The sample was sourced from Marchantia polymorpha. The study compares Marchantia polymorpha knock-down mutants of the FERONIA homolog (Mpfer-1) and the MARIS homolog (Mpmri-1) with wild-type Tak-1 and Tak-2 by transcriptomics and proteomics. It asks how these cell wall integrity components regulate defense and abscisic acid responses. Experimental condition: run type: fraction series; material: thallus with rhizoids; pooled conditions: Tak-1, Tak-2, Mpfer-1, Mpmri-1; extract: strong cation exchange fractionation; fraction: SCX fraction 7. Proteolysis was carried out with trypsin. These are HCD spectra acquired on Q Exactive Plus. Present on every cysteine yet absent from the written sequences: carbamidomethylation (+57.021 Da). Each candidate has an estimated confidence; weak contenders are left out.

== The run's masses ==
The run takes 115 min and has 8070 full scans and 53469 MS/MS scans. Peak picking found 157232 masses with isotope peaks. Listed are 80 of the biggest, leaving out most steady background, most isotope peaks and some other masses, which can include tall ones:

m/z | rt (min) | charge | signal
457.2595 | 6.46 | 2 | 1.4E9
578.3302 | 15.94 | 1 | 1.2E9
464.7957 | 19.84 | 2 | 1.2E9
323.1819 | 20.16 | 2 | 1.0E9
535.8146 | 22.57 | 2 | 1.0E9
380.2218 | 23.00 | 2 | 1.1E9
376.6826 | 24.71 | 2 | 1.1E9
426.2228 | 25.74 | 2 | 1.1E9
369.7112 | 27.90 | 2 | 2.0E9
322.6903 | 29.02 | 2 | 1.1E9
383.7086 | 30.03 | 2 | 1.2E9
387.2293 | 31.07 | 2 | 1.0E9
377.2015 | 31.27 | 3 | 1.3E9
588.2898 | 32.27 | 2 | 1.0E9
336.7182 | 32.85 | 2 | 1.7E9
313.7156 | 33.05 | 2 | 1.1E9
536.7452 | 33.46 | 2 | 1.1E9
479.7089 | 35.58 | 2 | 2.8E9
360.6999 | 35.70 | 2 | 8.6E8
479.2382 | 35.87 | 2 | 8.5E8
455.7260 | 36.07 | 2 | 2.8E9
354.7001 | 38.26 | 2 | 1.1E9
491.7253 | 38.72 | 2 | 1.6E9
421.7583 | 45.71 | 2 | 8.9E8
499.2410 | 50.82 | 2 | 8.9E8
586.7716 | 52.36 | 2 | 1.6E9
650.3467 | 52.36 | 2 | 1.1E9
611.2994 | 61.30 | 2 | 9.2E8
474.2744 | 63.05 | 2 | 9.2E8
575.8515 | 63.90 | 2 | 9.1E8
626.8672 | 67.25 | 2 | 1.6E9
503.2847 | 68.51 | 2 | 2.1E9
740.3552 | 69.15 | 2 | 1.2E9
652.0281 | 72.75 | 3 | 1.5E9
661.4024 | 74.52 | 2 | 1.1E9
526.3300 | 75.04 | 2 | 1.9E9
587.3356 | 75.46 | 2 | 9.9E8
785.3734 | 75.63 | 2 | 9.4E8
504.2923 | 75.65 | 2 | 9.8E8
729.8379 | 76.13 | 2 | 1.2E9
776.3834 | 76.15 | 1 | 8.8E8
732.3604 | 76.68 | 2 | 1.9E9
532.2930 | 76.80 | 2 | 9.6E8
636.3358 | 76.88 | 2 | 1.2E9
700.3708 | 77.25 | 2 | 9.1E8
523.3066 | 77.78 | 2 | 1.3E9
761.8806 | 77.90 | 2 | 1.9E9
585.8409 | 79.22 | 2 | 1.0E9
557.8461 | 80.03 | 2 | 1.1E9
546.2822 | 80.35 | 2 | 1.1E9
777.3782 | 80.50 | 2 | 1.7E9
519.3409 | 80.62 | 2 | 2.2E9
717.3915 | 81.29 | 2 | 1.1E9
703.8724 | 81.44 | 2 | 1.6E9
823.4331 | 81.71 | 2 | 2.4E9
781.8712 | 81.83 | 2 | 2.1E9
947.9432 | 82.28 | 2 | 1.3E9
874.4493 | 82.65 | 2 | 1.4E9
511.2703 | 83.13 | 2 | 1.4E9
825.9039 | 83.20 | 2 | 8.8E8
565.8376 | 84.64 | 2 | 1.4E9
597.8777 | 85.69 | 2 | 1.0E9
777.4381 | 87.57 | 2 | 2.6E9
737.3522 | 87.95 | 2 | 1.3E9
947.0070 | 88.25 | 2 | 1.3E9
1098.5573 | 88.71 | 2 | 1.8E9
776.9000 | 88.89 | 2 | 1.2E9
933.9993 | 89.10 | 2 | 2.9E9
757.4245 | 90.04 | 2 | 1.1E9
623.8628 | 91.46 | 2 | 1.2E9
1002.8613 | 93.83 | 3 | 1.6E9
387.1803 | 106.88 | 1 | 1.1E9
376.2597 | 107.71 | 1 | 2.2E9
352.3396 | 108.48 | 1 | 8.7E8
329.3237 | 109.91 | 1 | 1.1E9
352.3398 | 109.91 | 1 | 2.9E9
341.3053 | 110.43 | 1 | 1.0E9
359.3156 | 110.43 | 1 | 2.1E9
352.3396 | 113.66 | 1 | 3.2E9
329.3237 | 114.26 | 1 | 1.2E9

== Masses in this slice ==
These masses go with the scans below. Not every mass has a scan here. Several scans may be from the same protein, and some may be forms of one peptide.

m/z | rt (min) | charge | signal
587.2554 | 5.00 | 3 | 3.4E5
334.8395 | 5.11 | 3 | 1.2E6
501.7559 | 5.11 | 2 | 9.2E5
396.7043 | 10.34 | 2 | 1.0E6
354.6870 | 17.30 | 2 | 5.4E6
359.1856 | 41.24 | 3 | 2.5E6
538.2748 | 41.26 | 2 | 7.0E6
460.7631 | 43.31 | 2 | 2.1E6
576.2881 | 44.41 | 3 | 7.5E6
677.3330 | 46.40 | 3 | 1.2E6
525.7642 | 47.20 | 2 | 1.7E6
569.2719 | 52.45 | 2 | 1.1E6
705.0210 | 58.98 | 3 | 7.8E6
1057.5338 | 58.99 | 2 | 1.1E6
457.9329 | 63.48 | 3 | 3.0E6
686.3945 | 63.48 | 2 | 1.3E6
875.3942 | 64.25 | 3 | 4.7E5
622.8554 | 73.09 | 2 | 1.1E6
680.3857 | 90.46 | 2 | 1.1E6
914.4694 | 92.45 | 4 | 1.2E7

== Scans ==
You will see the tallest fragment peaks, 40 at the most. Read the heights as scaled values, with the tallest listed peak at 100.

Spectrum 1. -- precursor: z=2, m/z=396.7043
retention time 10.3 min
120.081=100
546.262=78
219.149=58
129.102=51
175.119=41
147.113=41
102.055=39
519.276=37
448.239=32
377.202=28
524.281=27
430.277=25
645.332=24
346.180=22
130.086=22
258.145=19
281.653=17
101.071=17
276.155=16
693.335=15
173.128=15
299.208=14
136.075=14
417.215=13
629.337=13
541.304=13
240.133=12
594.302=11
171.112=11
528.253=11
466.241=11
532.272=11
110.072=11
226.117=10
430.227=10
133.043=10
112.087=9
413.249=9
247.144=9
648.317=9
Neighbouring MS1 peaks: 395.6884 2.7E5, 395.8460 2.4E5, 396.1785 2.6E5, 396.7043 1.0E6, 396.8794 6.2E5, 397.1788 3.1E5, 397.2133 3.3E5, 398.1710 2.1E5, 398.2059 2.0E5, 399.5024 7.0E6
Peak assignments:
- y1 +R, 175.119
- y6, 693.335
- y6-CH4SO, 629.337
- b3-H2O, 226.117
- a2, 129.102
- immonium R-NH3, 112.087
Top candidate: VGSIM[Oxidation]NR
Est. probability: 90%
Protein: CNNM transmembrane domain-containing protein (AXG93_1406s1080, A0A176W2T7)
Looks chimeric with: KGLNQEAATEK, 3+, precursor 396.88. Ions: y1 147.113, y2 276.155, b3 299.208, y3 377.202, b4 413.249, y4 448.239, y5 519.276, y6 648.317

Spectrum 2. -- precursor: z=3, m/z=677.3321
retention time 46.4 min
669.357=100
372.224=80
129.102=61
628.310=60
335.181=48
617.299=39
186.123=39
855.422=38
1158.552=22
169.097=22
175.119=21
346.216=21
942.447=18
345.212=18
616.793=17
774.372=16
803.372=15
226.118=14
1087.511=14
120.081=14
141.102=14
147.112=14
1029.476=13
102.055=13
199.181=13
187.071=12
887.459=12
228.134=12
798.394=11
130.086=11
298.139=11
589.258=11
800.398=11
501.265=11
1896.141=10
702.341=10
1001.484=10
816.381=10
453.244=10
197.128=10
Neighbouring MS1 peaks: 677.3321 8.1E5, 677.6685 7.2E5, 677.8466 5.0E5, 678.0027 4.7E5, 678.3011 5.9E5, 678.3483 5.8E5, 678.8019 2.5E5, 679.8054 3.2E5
Peak assignments:
- y1 +K, 147.112
- y3 +PQ, 372.224
- y4 +E, 501.265
- y6 +PA, 669.357
- y6++, 335.181
- y7 +E, 798.394
- y8 +G, 855.422
- y9 +S, 942.447
- y10 +S, 1029.476
- b2 +GK, 186.123
- b8, 774.372
- b9 +L, 887.459
- b13++, 616.793
- y1-H2O, 129.102
- y1-NH3, 130.086
- b2-NH3, 169.097
- b7-NH3, 628.310
- b12-NH3, 1158.552
- internal-GE, 187.071
- internal-PQ, 226.118
- internal-LN, 228.134
- internal-EPA, 298.139
- internal-PAFSGE, 589.258
- immonium E, 102.055
- immonium F, 120.081
Top candidate: GKPAFSGELNSSGEPAEPQK
Est. probability: 99%
Protein: Uncharacterized protein (AXG93_4492s1540, A0A176W6C3)

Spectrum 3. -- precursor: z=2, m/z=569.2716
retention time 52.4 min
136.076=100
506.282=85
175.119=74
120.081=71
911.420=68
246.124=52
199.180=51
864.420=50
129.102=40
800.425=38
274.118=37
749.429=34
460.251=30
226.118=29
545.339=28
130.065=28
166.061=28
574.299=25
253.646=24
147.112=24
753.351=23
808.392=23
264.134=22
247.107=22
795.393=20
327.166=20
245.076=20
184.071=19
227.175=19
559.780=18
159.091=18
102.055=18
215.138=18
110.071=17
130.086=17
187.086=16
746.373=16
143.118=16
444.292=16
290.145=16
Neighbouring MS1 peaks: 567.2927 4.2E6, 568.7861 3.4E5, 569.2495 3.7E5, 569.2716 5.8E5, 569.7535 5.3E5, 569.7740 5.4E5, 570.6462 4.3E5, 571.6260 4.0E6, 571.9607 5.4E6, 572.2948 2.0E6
Peak assignments: no assignments
Top candidate: no reliable match

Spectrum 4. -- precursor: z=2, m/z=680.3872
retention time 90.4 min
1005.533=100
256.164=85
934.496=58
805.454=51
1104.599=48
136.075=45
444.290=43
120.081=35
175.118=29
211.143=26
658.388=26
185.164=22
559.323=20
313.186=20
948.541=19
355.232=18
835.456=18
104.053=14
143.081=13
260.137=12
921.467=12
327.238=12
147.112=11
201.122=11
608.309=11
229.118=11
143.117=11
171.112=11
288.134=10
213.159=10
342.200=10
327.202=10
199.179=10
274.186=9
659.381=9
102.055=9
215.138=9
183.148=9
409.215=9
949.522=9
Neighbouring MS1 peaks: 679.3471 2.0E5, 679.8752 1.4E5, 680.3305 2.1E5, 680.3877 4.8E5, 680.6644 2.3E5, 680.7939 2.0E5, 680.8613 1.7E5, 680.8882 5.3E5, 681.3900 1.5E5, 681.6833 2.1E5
Peak assignments:
- y1 +R, 175.118
- y2 +V, 274.186
- y4 +GI, 444.290
- y5 +D, 559.323
- y6 +V, 658.388
- y7 +F, 805.454
- y8 +E, 934.496
- y9 +A, 1005.533
- y10 +V, 1104.599
- b2 +AA, 143.081
- b3 +I, 256.164
- b4 +V, 355.232
- a4, 327.238
- internal-VA-CO, 143.117
- internal-VA, 171.112
- internal-IV-CO, 185.164
- internal-IV, 213.159
- immonium E, 102.055
- immonium F, 120.081
Top candidate: AAIVAEFVDGIVR
Est. probability: 99%
Protein: U4/U6.U5 small nuclear ribonucleoprotein 27kDa protein domain-containing protein (AXG93_731s1230, A0A176VNT4)

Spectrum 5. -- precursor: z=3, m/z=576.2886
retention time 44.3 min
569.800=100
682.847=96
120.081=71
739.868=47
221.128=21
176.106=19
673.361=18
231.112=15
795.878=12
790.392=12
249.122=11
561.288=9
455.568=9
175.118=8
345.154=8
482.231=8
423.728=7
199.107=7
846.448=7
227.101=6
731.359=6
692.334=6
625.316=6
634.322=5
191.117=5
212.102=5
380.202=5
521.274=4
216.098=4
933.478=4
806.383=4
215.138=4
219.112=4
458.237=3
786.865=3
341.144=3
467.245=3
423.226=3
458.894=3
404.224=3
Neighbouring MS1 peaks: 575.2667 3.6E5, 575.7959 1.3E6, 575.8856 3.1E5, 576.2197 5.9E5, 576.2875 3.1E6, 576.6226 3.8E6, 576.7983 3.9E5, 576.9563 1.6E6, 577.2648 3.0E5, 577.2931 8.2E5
Peak assignments:
- y1 +R, 175.118
- y4 +AAS, 404.224
- y7 +PTA, 673.361
- y10++ +PRD, 521.274
- y11++ +P, 569.800
- y12++ +E, 634.322
- y13++ +P, 682.847
- y13+++, 455.568
- y14++ +N, 739.868
- y15++ +T, 790.392
- b2 +FT, 249.122
- y5-NH3, 458.237
- y11-NH3++, 561.288
- y12-H2O++, 625.316
- y14-NH3++, 731.359
- b2-H2O, 231.112
- b3-H2O, 345.154
- a2, 221.128
- internal-PT, 199.107
- internal-NP, 212.102
- internal-TN, 216.098
- internal-PE, 227.101
- internal-NPE, 341.144
- internal-PEPPRD, 692.334
- immonium F, 120.081
Top candidate: FTNPEPPRDPTAAASR
Est. probability: 99%
Protein: CNNM transmembrane domain-containing protein (AXG93_1406s1080, A0A176W2T7)

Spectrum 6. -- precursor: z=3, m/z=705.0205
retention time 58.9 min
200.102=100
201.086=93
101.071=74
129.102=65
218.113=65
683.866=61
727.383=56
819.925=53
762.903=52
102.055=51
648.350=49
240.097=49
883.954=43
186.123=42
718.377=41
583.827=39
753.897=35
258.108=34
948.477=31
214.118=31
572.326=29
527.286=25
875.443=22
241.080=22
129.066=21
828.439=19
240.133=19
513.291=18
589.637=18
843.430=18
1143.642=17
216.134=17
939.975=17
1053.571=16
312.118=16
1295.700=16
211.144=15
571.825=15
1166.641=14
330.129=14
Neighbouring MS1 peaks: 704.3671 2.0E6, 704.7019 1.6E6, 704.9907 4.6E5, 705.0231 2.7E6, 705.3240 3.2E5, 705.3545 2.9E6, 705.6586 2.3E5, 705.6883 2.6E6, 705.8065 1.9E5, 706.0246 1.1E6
Peak assignments:
- y2 +QA, 218.113
- b2 +SK, 216.134
- b7, 843.430
- b9 +PL, 1053.571
- b9++, 527.286
- b10 +L, 1166.641
- b10++, 583.827
- b11 +E, 1295.700
- b11++, 648.350
- b12++ +A, 683.866
- b13++ +S, 727.383
- b14++ +A, 762.903
- b15++ +N, 819.925
- b16++ +Q, 883.954
- b17++ +E, 948.477
- y2-H2O, 200.102
- y2-NH3, 201.086
- y3-NH3, 330.129
- b13-H2O++, 718.377
- b14-H2O++, 753.897
- b16-NH3++, 875.443
- internal-PL, 211.144
- internal-QE-H2O, 240.097
- internal-QE, 258.108
- immonium Q, 101.071
- immonium E, 102.055
Top candidate: SKDDLRQPLLEASANQEQA
Est. probability: 99%
Protein: CNNM transmembrane domain-containing protein (AXG93_1406s1080, A0A176W2T7)

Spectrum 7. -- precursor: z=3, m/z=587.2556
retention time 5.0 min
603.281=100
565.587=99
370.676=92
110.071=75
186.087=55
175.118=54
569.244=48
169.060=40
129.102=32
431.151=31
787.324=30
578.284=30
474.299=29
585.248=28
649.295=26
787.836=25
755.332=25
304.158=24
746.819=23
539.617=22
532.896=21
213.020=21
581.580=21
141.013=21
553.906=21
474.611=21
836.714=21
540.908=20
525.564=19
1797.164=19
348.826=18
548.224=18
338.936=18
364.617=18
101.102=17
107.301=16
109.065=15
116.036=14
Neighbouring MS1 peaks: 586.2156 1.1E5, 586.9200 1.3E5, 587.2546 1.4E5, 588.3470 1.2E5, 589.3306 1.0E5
Peak assignments:
- y1 +R, 175.118
- y2 +E, 304.158
- y6, 603.281
- y7++ +H, 370.676
- y11++, 585.248
- y12++ +K, 649.295
- b2 +GQ, 186.087
- b2-NH3, 169.060
- b7-CH4SO, 755.332
- precursor-CH4SO+++, 565.587
- immonium H, 110.071
Top candidate: GQM[Oxidation]EKNDEAHGNGAER selected as M+1
Est. probability: 90%
Protein: CNNM transmembrane domain-containing protein (AXG93_1406s1080, A0A176W2T7)

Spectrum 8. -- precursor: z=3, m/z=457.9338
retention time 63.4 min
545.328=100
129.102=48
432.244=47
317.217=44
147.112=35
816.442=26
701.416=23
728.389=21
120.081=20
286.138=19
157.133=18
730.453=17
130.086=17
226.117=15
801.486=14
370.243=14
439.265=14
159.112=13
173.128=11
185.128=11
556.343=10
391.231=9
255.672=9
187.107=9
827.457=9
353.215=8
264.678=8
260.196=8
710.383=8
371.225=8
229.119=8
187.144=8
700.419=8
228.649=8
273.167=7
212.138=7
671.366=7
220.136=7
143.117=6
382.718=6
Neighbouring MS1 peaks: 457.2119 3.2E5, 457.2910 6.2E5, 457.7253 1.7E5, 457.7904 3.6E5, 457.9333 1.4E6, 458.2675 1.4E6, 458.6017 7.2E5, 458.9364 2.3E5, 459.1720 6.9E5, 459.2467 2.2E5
Peak assignments:
- y1 +K, 147.112
- y2 +I, 260.196
- y3 +G, 317.217
- y3++, 159.112
- y4 +D, 432.244
- y5 +I, 545.328
- y5++, 273.167
- y7 +GV, 701.416
- y8 +D, 816.442
- b3 +KIQ, 370.243
- b5 +SV, 556.343
- b6 +D, 671.366
- b7 +G, 728.389
- b8 +V, 827.457
- y1-H2O, 129.102
- y1-NH3, 130.086
- b3-NH3, 353.215
- b4-H2O, 439.265
- b4-H2O++, 220.136
- b7-H2O, 710.383
- internal-SV, 187.107
- internal-ID, 229.119
- internal-IDG, 286.138
Top candidate: KIQSVDGVIDGIK
Est. probability: 99%
Protein: UDP-N-acetylglucosamine pyrophosphorylase (AXG93_4139s1050, A0A176VRC0)

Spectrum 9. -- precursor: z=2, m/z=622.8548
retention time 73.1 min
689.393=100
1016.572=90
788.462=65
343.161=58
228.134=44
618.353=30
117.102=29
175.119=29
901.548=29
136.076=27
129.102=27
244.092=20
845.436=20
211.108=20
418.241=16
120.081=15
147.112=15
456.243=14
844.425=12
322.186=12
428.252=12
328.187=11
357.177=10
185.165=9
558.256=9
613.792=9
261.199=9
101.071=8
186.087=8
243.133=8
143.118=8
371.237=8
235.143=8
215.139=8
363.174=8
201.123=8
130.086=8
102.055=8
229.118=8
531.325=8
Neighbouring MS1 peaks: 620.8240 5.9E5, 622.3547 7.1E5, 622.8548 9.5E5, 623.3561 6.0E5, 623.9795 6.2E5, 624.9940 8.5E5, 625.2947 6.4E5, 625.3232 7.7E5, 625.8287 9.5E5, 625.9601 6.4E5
Peak assignments:
- y1 +R, 175.119
- y4 +GSV, 418.241
- y5 +I, 531.325
- y6 +S, 618.353
- y7 +A, 689.393
- y8 +V, 788.462
- y9 +L, 901.548
- y10 +D, 1016.572
- b2 +VQ, 228.134
- b3 +D, 343.161
- b4 +L, 456.243
- b2-NH3, 211.108
- a4, 428.252
- internal-SI, 201.123
- internal-DL, 229.118
- internal-QD, 244.092
- internal-DLV, 328.187
- internal-QDL, 357.177
- immonium Q, 101.071
Top candidate: VQDLVASIGSVR selected as M+1
Est. probability: 99%
Protein: HTH OST-type domain-containing protein (AXG93_3802s1050, A0A176VIK3)

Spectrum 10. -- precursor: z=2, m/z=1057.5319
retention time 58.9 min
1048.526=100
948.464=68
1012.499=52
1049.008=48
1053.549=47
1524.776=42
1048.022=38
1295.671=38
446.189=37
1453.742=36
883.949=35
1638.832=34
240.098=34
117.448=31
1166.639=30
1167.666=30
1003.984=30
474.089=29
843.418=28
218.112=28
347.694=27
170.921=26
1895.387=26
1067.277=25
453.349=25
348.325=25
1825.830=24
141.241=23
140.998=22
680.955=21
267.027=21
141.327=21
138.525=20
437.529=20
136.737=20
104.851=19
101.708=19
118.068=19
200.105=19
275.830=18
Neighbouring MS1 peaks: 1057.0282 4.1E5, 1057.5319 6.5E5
Peak assignments:
- y2 +QA, 218.112
- b4, 446.189
- b7 +LRQ, 843.418
- b9 +PL, 1053.549
- b10 +L, 1166.639
- b11 +E, 1295.671
- b13 +AS, 1453.742
- b14 +A, 1524.776
- b15 +N, 1638.832
- b16++ +Q, 883.949
- b17++ +E, 948.464
- b18++ +Q, 1012.499
- b18-NH3++, 1003.984
- precursor-H2O++, 1048.022
- precursor-NH3++, 1048.526
Top candidate: SKDDLRQPLLEASANQEQA selected as M+1
Est. probability: 99%
Protein: CNNM transmembrane domain-containing protein (AXG93_1406s1080, A0A176W2T7)

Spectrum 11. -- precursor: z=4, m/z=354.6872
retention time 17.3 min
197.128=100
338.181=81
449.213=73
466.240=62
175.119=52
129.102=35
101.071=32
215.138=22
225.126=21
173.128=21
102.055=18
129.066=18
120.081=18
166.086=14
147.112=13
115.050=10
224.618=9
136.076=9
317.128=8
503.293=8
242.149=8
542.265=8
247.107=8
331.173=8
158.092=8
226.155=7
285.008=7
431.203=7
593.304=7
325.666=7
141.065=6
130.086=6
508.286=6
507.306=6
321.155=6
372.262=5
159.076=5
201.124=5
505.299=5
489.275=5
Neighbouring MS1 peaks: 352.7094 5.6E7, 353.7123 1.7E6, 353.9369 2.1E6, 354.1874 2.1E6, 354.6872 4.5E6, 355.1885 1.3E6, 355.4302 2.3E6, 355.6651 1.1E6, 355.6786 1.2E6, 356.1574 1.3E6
Peak assignments:
- y1 +R, 175.119
- y5++, 338.181
- b5, 542.265
- y1-NH3, 158.092
- immonium Q, 101.071
Top candidate: NSSRPAQWRASR
Est. probability: 40%
Other contenders: another sequence or form, probability 60%
Protein: Vacuolar protein sorting-associated protein (Mp_7g13250, A0AAF6BZ37), if the peptide is right

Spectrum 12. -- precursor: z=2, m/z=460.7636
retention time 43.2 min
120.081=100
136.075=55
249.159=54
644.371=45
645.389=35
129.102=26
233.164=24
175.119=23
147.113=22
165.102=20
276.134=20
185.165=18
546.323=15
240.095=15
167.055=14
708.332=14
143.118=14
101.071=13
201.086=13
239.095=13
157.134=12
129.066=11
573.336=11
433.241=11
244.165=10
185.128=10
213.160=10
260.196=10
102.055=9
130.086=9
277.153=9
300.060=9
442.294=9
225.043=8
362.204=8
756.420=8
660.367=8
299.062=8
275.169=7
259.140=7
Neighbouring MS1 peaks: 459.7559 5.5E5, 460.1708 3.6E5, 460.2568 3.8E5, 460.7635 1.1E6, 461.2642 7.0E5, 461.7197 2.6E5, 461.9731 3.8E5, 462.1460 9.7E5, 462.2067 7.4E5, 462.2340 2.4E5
Peak assignments:
- y1 +K, 147.113
- y4 +GGT, 362.204
- y5 +A, 433.241
- y6 +L, 546.323
- y7 +V, 645.389
- b2 +FQ, 276.134
- y1-H2O, 129.102
- y1-NH3, 130.086
- y8-NH3, 756.420
- immonium Q, 101.071
- immonium F, 120.081
Top candidate: FQVLAGGTK
Est. probability: 99%
Protein: Uncharacterized protein (AXG93_4492s1540, A0A176W6C3)

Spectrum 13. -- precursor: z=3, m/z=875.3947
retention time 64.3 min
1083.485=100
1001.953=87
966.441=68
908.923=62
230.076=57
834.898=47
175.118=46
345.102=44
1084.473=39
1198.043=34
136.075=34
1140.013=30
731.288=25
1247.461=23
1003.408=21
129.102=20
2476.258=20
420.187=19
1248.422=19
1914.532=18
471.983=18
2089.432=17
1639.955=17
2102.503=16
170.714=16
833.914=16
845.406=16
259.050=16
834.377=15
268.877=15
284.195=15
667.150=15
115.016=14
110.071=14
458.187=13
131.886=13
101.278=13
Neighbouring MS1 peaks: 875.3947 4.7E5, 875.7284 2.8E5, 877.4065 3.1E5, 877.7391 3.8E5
Peak assignments:
- y1 +R, 175.118
- y17++, 908.923
- y18++ +D, 966.441
- y19++ +A, 1001.953
- y20++ +Y, 1083.485
- b2 +ND, 230.076
- b3 +D, 345.102
- b4 +L, 458.187
- immonium H, 110.071
- immonium Y, 136.075
Top candidate: NDDLYADGAGVYRDEEGSEVVHGR selected as M+1
Est. probability: 90%
Protein: HTH OST-type domain-containing protein (AXG93_3802s1050, A0A176VIK3)

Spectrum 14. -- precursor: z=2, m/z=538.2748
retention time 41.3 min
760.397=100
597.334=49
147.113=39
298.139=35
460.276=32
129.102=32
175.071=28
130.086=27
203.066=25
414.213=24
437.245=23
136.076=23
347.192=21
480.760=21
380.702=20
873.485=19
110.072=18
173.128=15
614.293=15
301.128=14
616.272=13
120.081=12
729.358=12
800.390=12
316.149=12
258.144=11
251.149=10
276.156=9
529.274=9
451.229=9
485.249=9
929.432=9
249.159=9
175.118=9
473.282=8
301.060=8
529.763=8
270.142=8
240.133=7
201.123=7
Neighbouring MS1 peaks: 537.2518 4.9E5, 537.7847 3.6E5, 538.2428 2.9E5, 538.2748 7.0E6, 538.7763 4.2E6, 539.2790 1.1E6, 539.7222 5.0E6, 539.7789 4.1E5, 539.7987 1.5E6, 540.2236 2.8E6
Peak assignments:
- y1 +K, 147.113
- y2 +E, 276.156
- y3 +A, 347.192
- y4 +L, 460.276
- y5 +H, 597.334
- y6 +Y, 760.397
- y6++, 380.702
- y7 +I, 873.485
- y7++, 437.245
- y8++ +S, 480.760
- b2 +DS, 203.066
- b3 +I, 316.149
- b5 +YH, 616.272
- b6 +L, 729.358
- b7 +A, 800.390
- b8 +E, 929.432
- y1-H2O, 129.102
- y1-NH3, 130.086
- y2-H2O, 258.144
- b3-H2O, 298.139
- a2, 175.071
- precursor-H2O++, 529.274
- precursor-NH3++, 529.763
- internal-SI-CO, 173.128
- internal-SI, 201.123
- internal-HL, 251.149
- internal-YH, 301.128
- internal-IYH, 414.213
- internal-HLAE, 451.229
- internal-YHLA, 485.249
- immonium H, 110.072
- immonium Y, 136.076
Top candidate: DSIYHLAEK
Est. probability: 99%
Protein: UDP-N-acetylglucosamine pyrophosphorylase (AXG93_4139s1050, A0A176VRC0)

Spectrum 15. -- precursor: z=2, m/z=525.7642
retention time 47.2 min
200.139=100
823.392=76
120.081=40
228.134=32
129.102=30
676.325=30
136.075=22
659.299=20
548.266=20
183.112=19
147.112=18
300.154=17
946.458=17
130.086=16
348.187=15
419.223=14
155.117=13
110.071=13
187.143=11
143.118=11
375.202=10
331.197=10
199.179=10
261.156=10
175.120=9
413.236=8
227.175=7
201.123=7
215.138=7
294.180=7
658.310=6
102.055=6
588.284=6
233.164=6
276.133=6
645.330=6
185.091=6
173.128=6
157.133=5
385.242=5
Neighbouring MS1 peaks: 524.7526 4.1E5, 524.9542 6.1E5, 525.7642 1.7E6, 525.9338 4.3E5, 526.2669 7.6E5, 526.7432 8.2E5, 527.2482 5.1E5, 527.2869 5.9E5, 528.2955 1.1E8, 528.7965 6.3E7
Peak assignments:
- y1 +K, 147.112
- y3 +GG, 261.156
- y4 +S, 348.187
- y5 +A, 419.223
- y6 +E, 548.266
- y7 +Q, 676.325
- y8 +F, 823.392
- b2 +NL, 228.134
- b3 +F, 375.202
- y1-H2O, 129.102
- y1-NH3, 130.086
- y7-H2O, 658.310
- y7-NH3, 659.299
- a2, 200.139
- internal-FQ, 276.133
- immonium E, 102.055
- immonium F, 120.081
Top candidate: NLFQEASGGK
Est. probability: 99%
Protein: Uncharacterized protein (AXG93_4492s1540, A0A176W6C3)

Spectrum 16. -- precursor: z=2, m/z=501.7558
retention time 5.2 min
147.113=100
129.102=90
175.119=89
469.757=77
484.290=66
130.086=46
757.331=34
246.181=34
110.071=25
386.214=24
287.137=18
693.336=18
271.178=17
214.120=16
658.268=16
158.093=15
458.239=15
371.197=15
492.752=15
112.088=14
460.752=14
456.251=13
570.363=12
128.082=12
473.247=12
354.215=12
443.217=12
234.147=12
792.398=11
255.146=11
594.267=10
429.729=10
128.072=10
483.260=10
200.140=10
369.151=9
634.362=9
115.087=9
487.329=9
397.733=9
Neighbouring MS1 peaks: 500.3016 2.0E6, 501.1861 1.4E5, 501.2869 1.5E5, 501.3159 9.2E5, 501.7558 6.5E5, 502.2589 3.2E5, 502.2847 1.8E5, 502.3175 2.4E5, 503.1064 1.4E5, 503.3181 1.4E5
Peak assignments:
- y1 +K, 147.113
- y2 +V, 246.181
- y5 +AAV, 487.329
- y6 +M[Oxidation], 634.362
- y7++ +H, 386.214
- y8++ +S, 429.729
- y9++ +S, 473.247
- b4, 369.151
- b7 +M[Oxidation]AA, 658.268
- b8 +V, 757.331
- y1-H2O, 129.102
- y1-NH3, 130.086
- y6-CH4SO, 570.363
- y7-CH4SO++, 354.215
- y8-CH4SO++, 397.733
- b7-CH4SO, 594.267
- b8-CH4SO, 693.336
- b9-CH4SO, 792.398
- precursor-CH4SO++, 469.757
- precursor-H2O++, 492.752
- immonium H, 110.071
Top candidate: GSSHM[Oxidation]AAVVK
Est. probability: 99%
Protein: CNNM transmembrane domain-containing protein (AXG93_1406s1080, A0A176W2T7)

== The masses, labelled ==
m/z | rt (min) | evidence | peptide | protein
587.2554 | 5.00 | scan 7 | GQM[Oxidation]EKNDEAHGNGAER selected as M+1 | CNNM transmembrane domain-containing protein (A0A176W2T7)
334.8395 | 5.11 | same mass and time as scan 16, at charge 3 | GSSHM[Oxidation]AAVVK | CNNM transmembrane domain-containing protein (A0A176W2T7)
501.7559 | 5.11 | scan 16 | GSSHM[Oxidation]AAVVK | CNNM transmembrane domain-containing protein (A0A176W2T7)
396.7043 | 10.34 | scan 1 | VGSIM[Oxidation]NR | CNNM transmembrane domain-containing protein (A0A176W2T7)
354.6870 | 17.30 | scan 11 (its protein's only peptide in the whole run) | NSSRPAQWRASR (only a guess) | Vacuolar protein sorting-associated protein (A0AAF6BZ37), if the peptide is right (rests on one peptide)
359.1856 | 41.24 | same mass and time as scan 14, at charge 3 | DSIYHLAEK | UDP-N-acetylglucosamine pyrophosphorylase (A0A176VRC0)
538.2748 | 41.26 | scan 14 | DSIYHLAEK | UDP-N-acetylglucosamine pyrophosphorylase (A0A176VRC0)
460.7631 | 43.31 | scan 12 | FQVLAGGTK | Uncharacterized protein (A0A176W6C3)
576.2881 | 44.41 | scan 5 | FTNPEPPRDPTAAASR | CNNM transmembrane domain-containing protein (A0A176W2T7)
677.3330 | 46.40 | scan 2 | GKPAFSGELNSSGEPAEPQK | Uncharacterized protein (A0A176W6C3)
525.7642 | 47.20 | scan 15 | NLFQEASGGK | Uncharacterized protein (A0A176W6C3)
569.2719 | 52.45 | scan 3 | unassigned | -
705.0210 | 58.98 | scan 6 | SKDDLRQPLLEASANQEQA | CNNM transmembrane domain-containing protein (A0A176W2T7)
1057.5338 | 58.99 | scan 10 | SKDDLRQPLLEASANQEQA selected as M+1 | CNNM transmembrane domain-containing protein (A0A176W2T7)
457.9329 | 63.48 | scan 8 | KIQSVDGVIDGIK | UDP-N-acetylglucosamine pyrophosphorylase (A0A176VRC0)
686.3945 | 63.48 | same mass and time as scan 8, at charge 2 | KIQSVDGVIDGIK | UDP-N-acetylglucosamine pyrophosphorylase (A0A176VRC0)
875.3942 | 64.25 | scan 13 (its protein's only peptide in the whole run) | NDDLYADGAGVYRDEEGSEVVHGR selected as M+1 | HTH OST-type domain-containing protein (A0A176VIK3) (rests on one peptide)
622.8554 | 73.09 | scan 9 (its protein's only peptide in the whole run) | VQDLVASIGSVR selected as M+1 | HTH OST-type domain-containing protein (A0A176VIK3) (rests on one peptide)
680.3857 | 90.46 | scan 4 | AAIVAEFVDGIVR | U4/U6.U5 small nuclear ribonucleoprotein 27kDa protein domain-containing protein (A0A176VNT4)
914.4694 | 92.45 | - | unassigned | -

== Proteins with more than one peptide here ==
- Scans 1, 5, 6, 7, 10 and 16: 5 peptides of CNNM transmembrane domain-containing protein (AXG93_1406s1080, A0A176W2T7). These scans cover residues 307-316, 360-375, 462-468 and 493-527 of its 527 residues.
- Scans 2, 12 and 15: 3 peptides of Uncharacterized protein (AXG93_4492s1540, A0A176W6C3). These scans cover residues 25-44, 418-426 and 748-757 of its 1023 residues.
- Scans 8 and 14: 2 peptides of UDP-N-acetylglucosamine pyrophosphorylase (AXG93_4139s1050, A0A176VRC0). These scans cover residues 356-377 of its 537 residues.
- Scans 9 and 13: 2 peptides of HTH OST-type domain-containing protein (AXG93_3802s1050, A0A176VIK3). These scans cover residues 1155-1166 and 1519-1542 of its 1735 residues.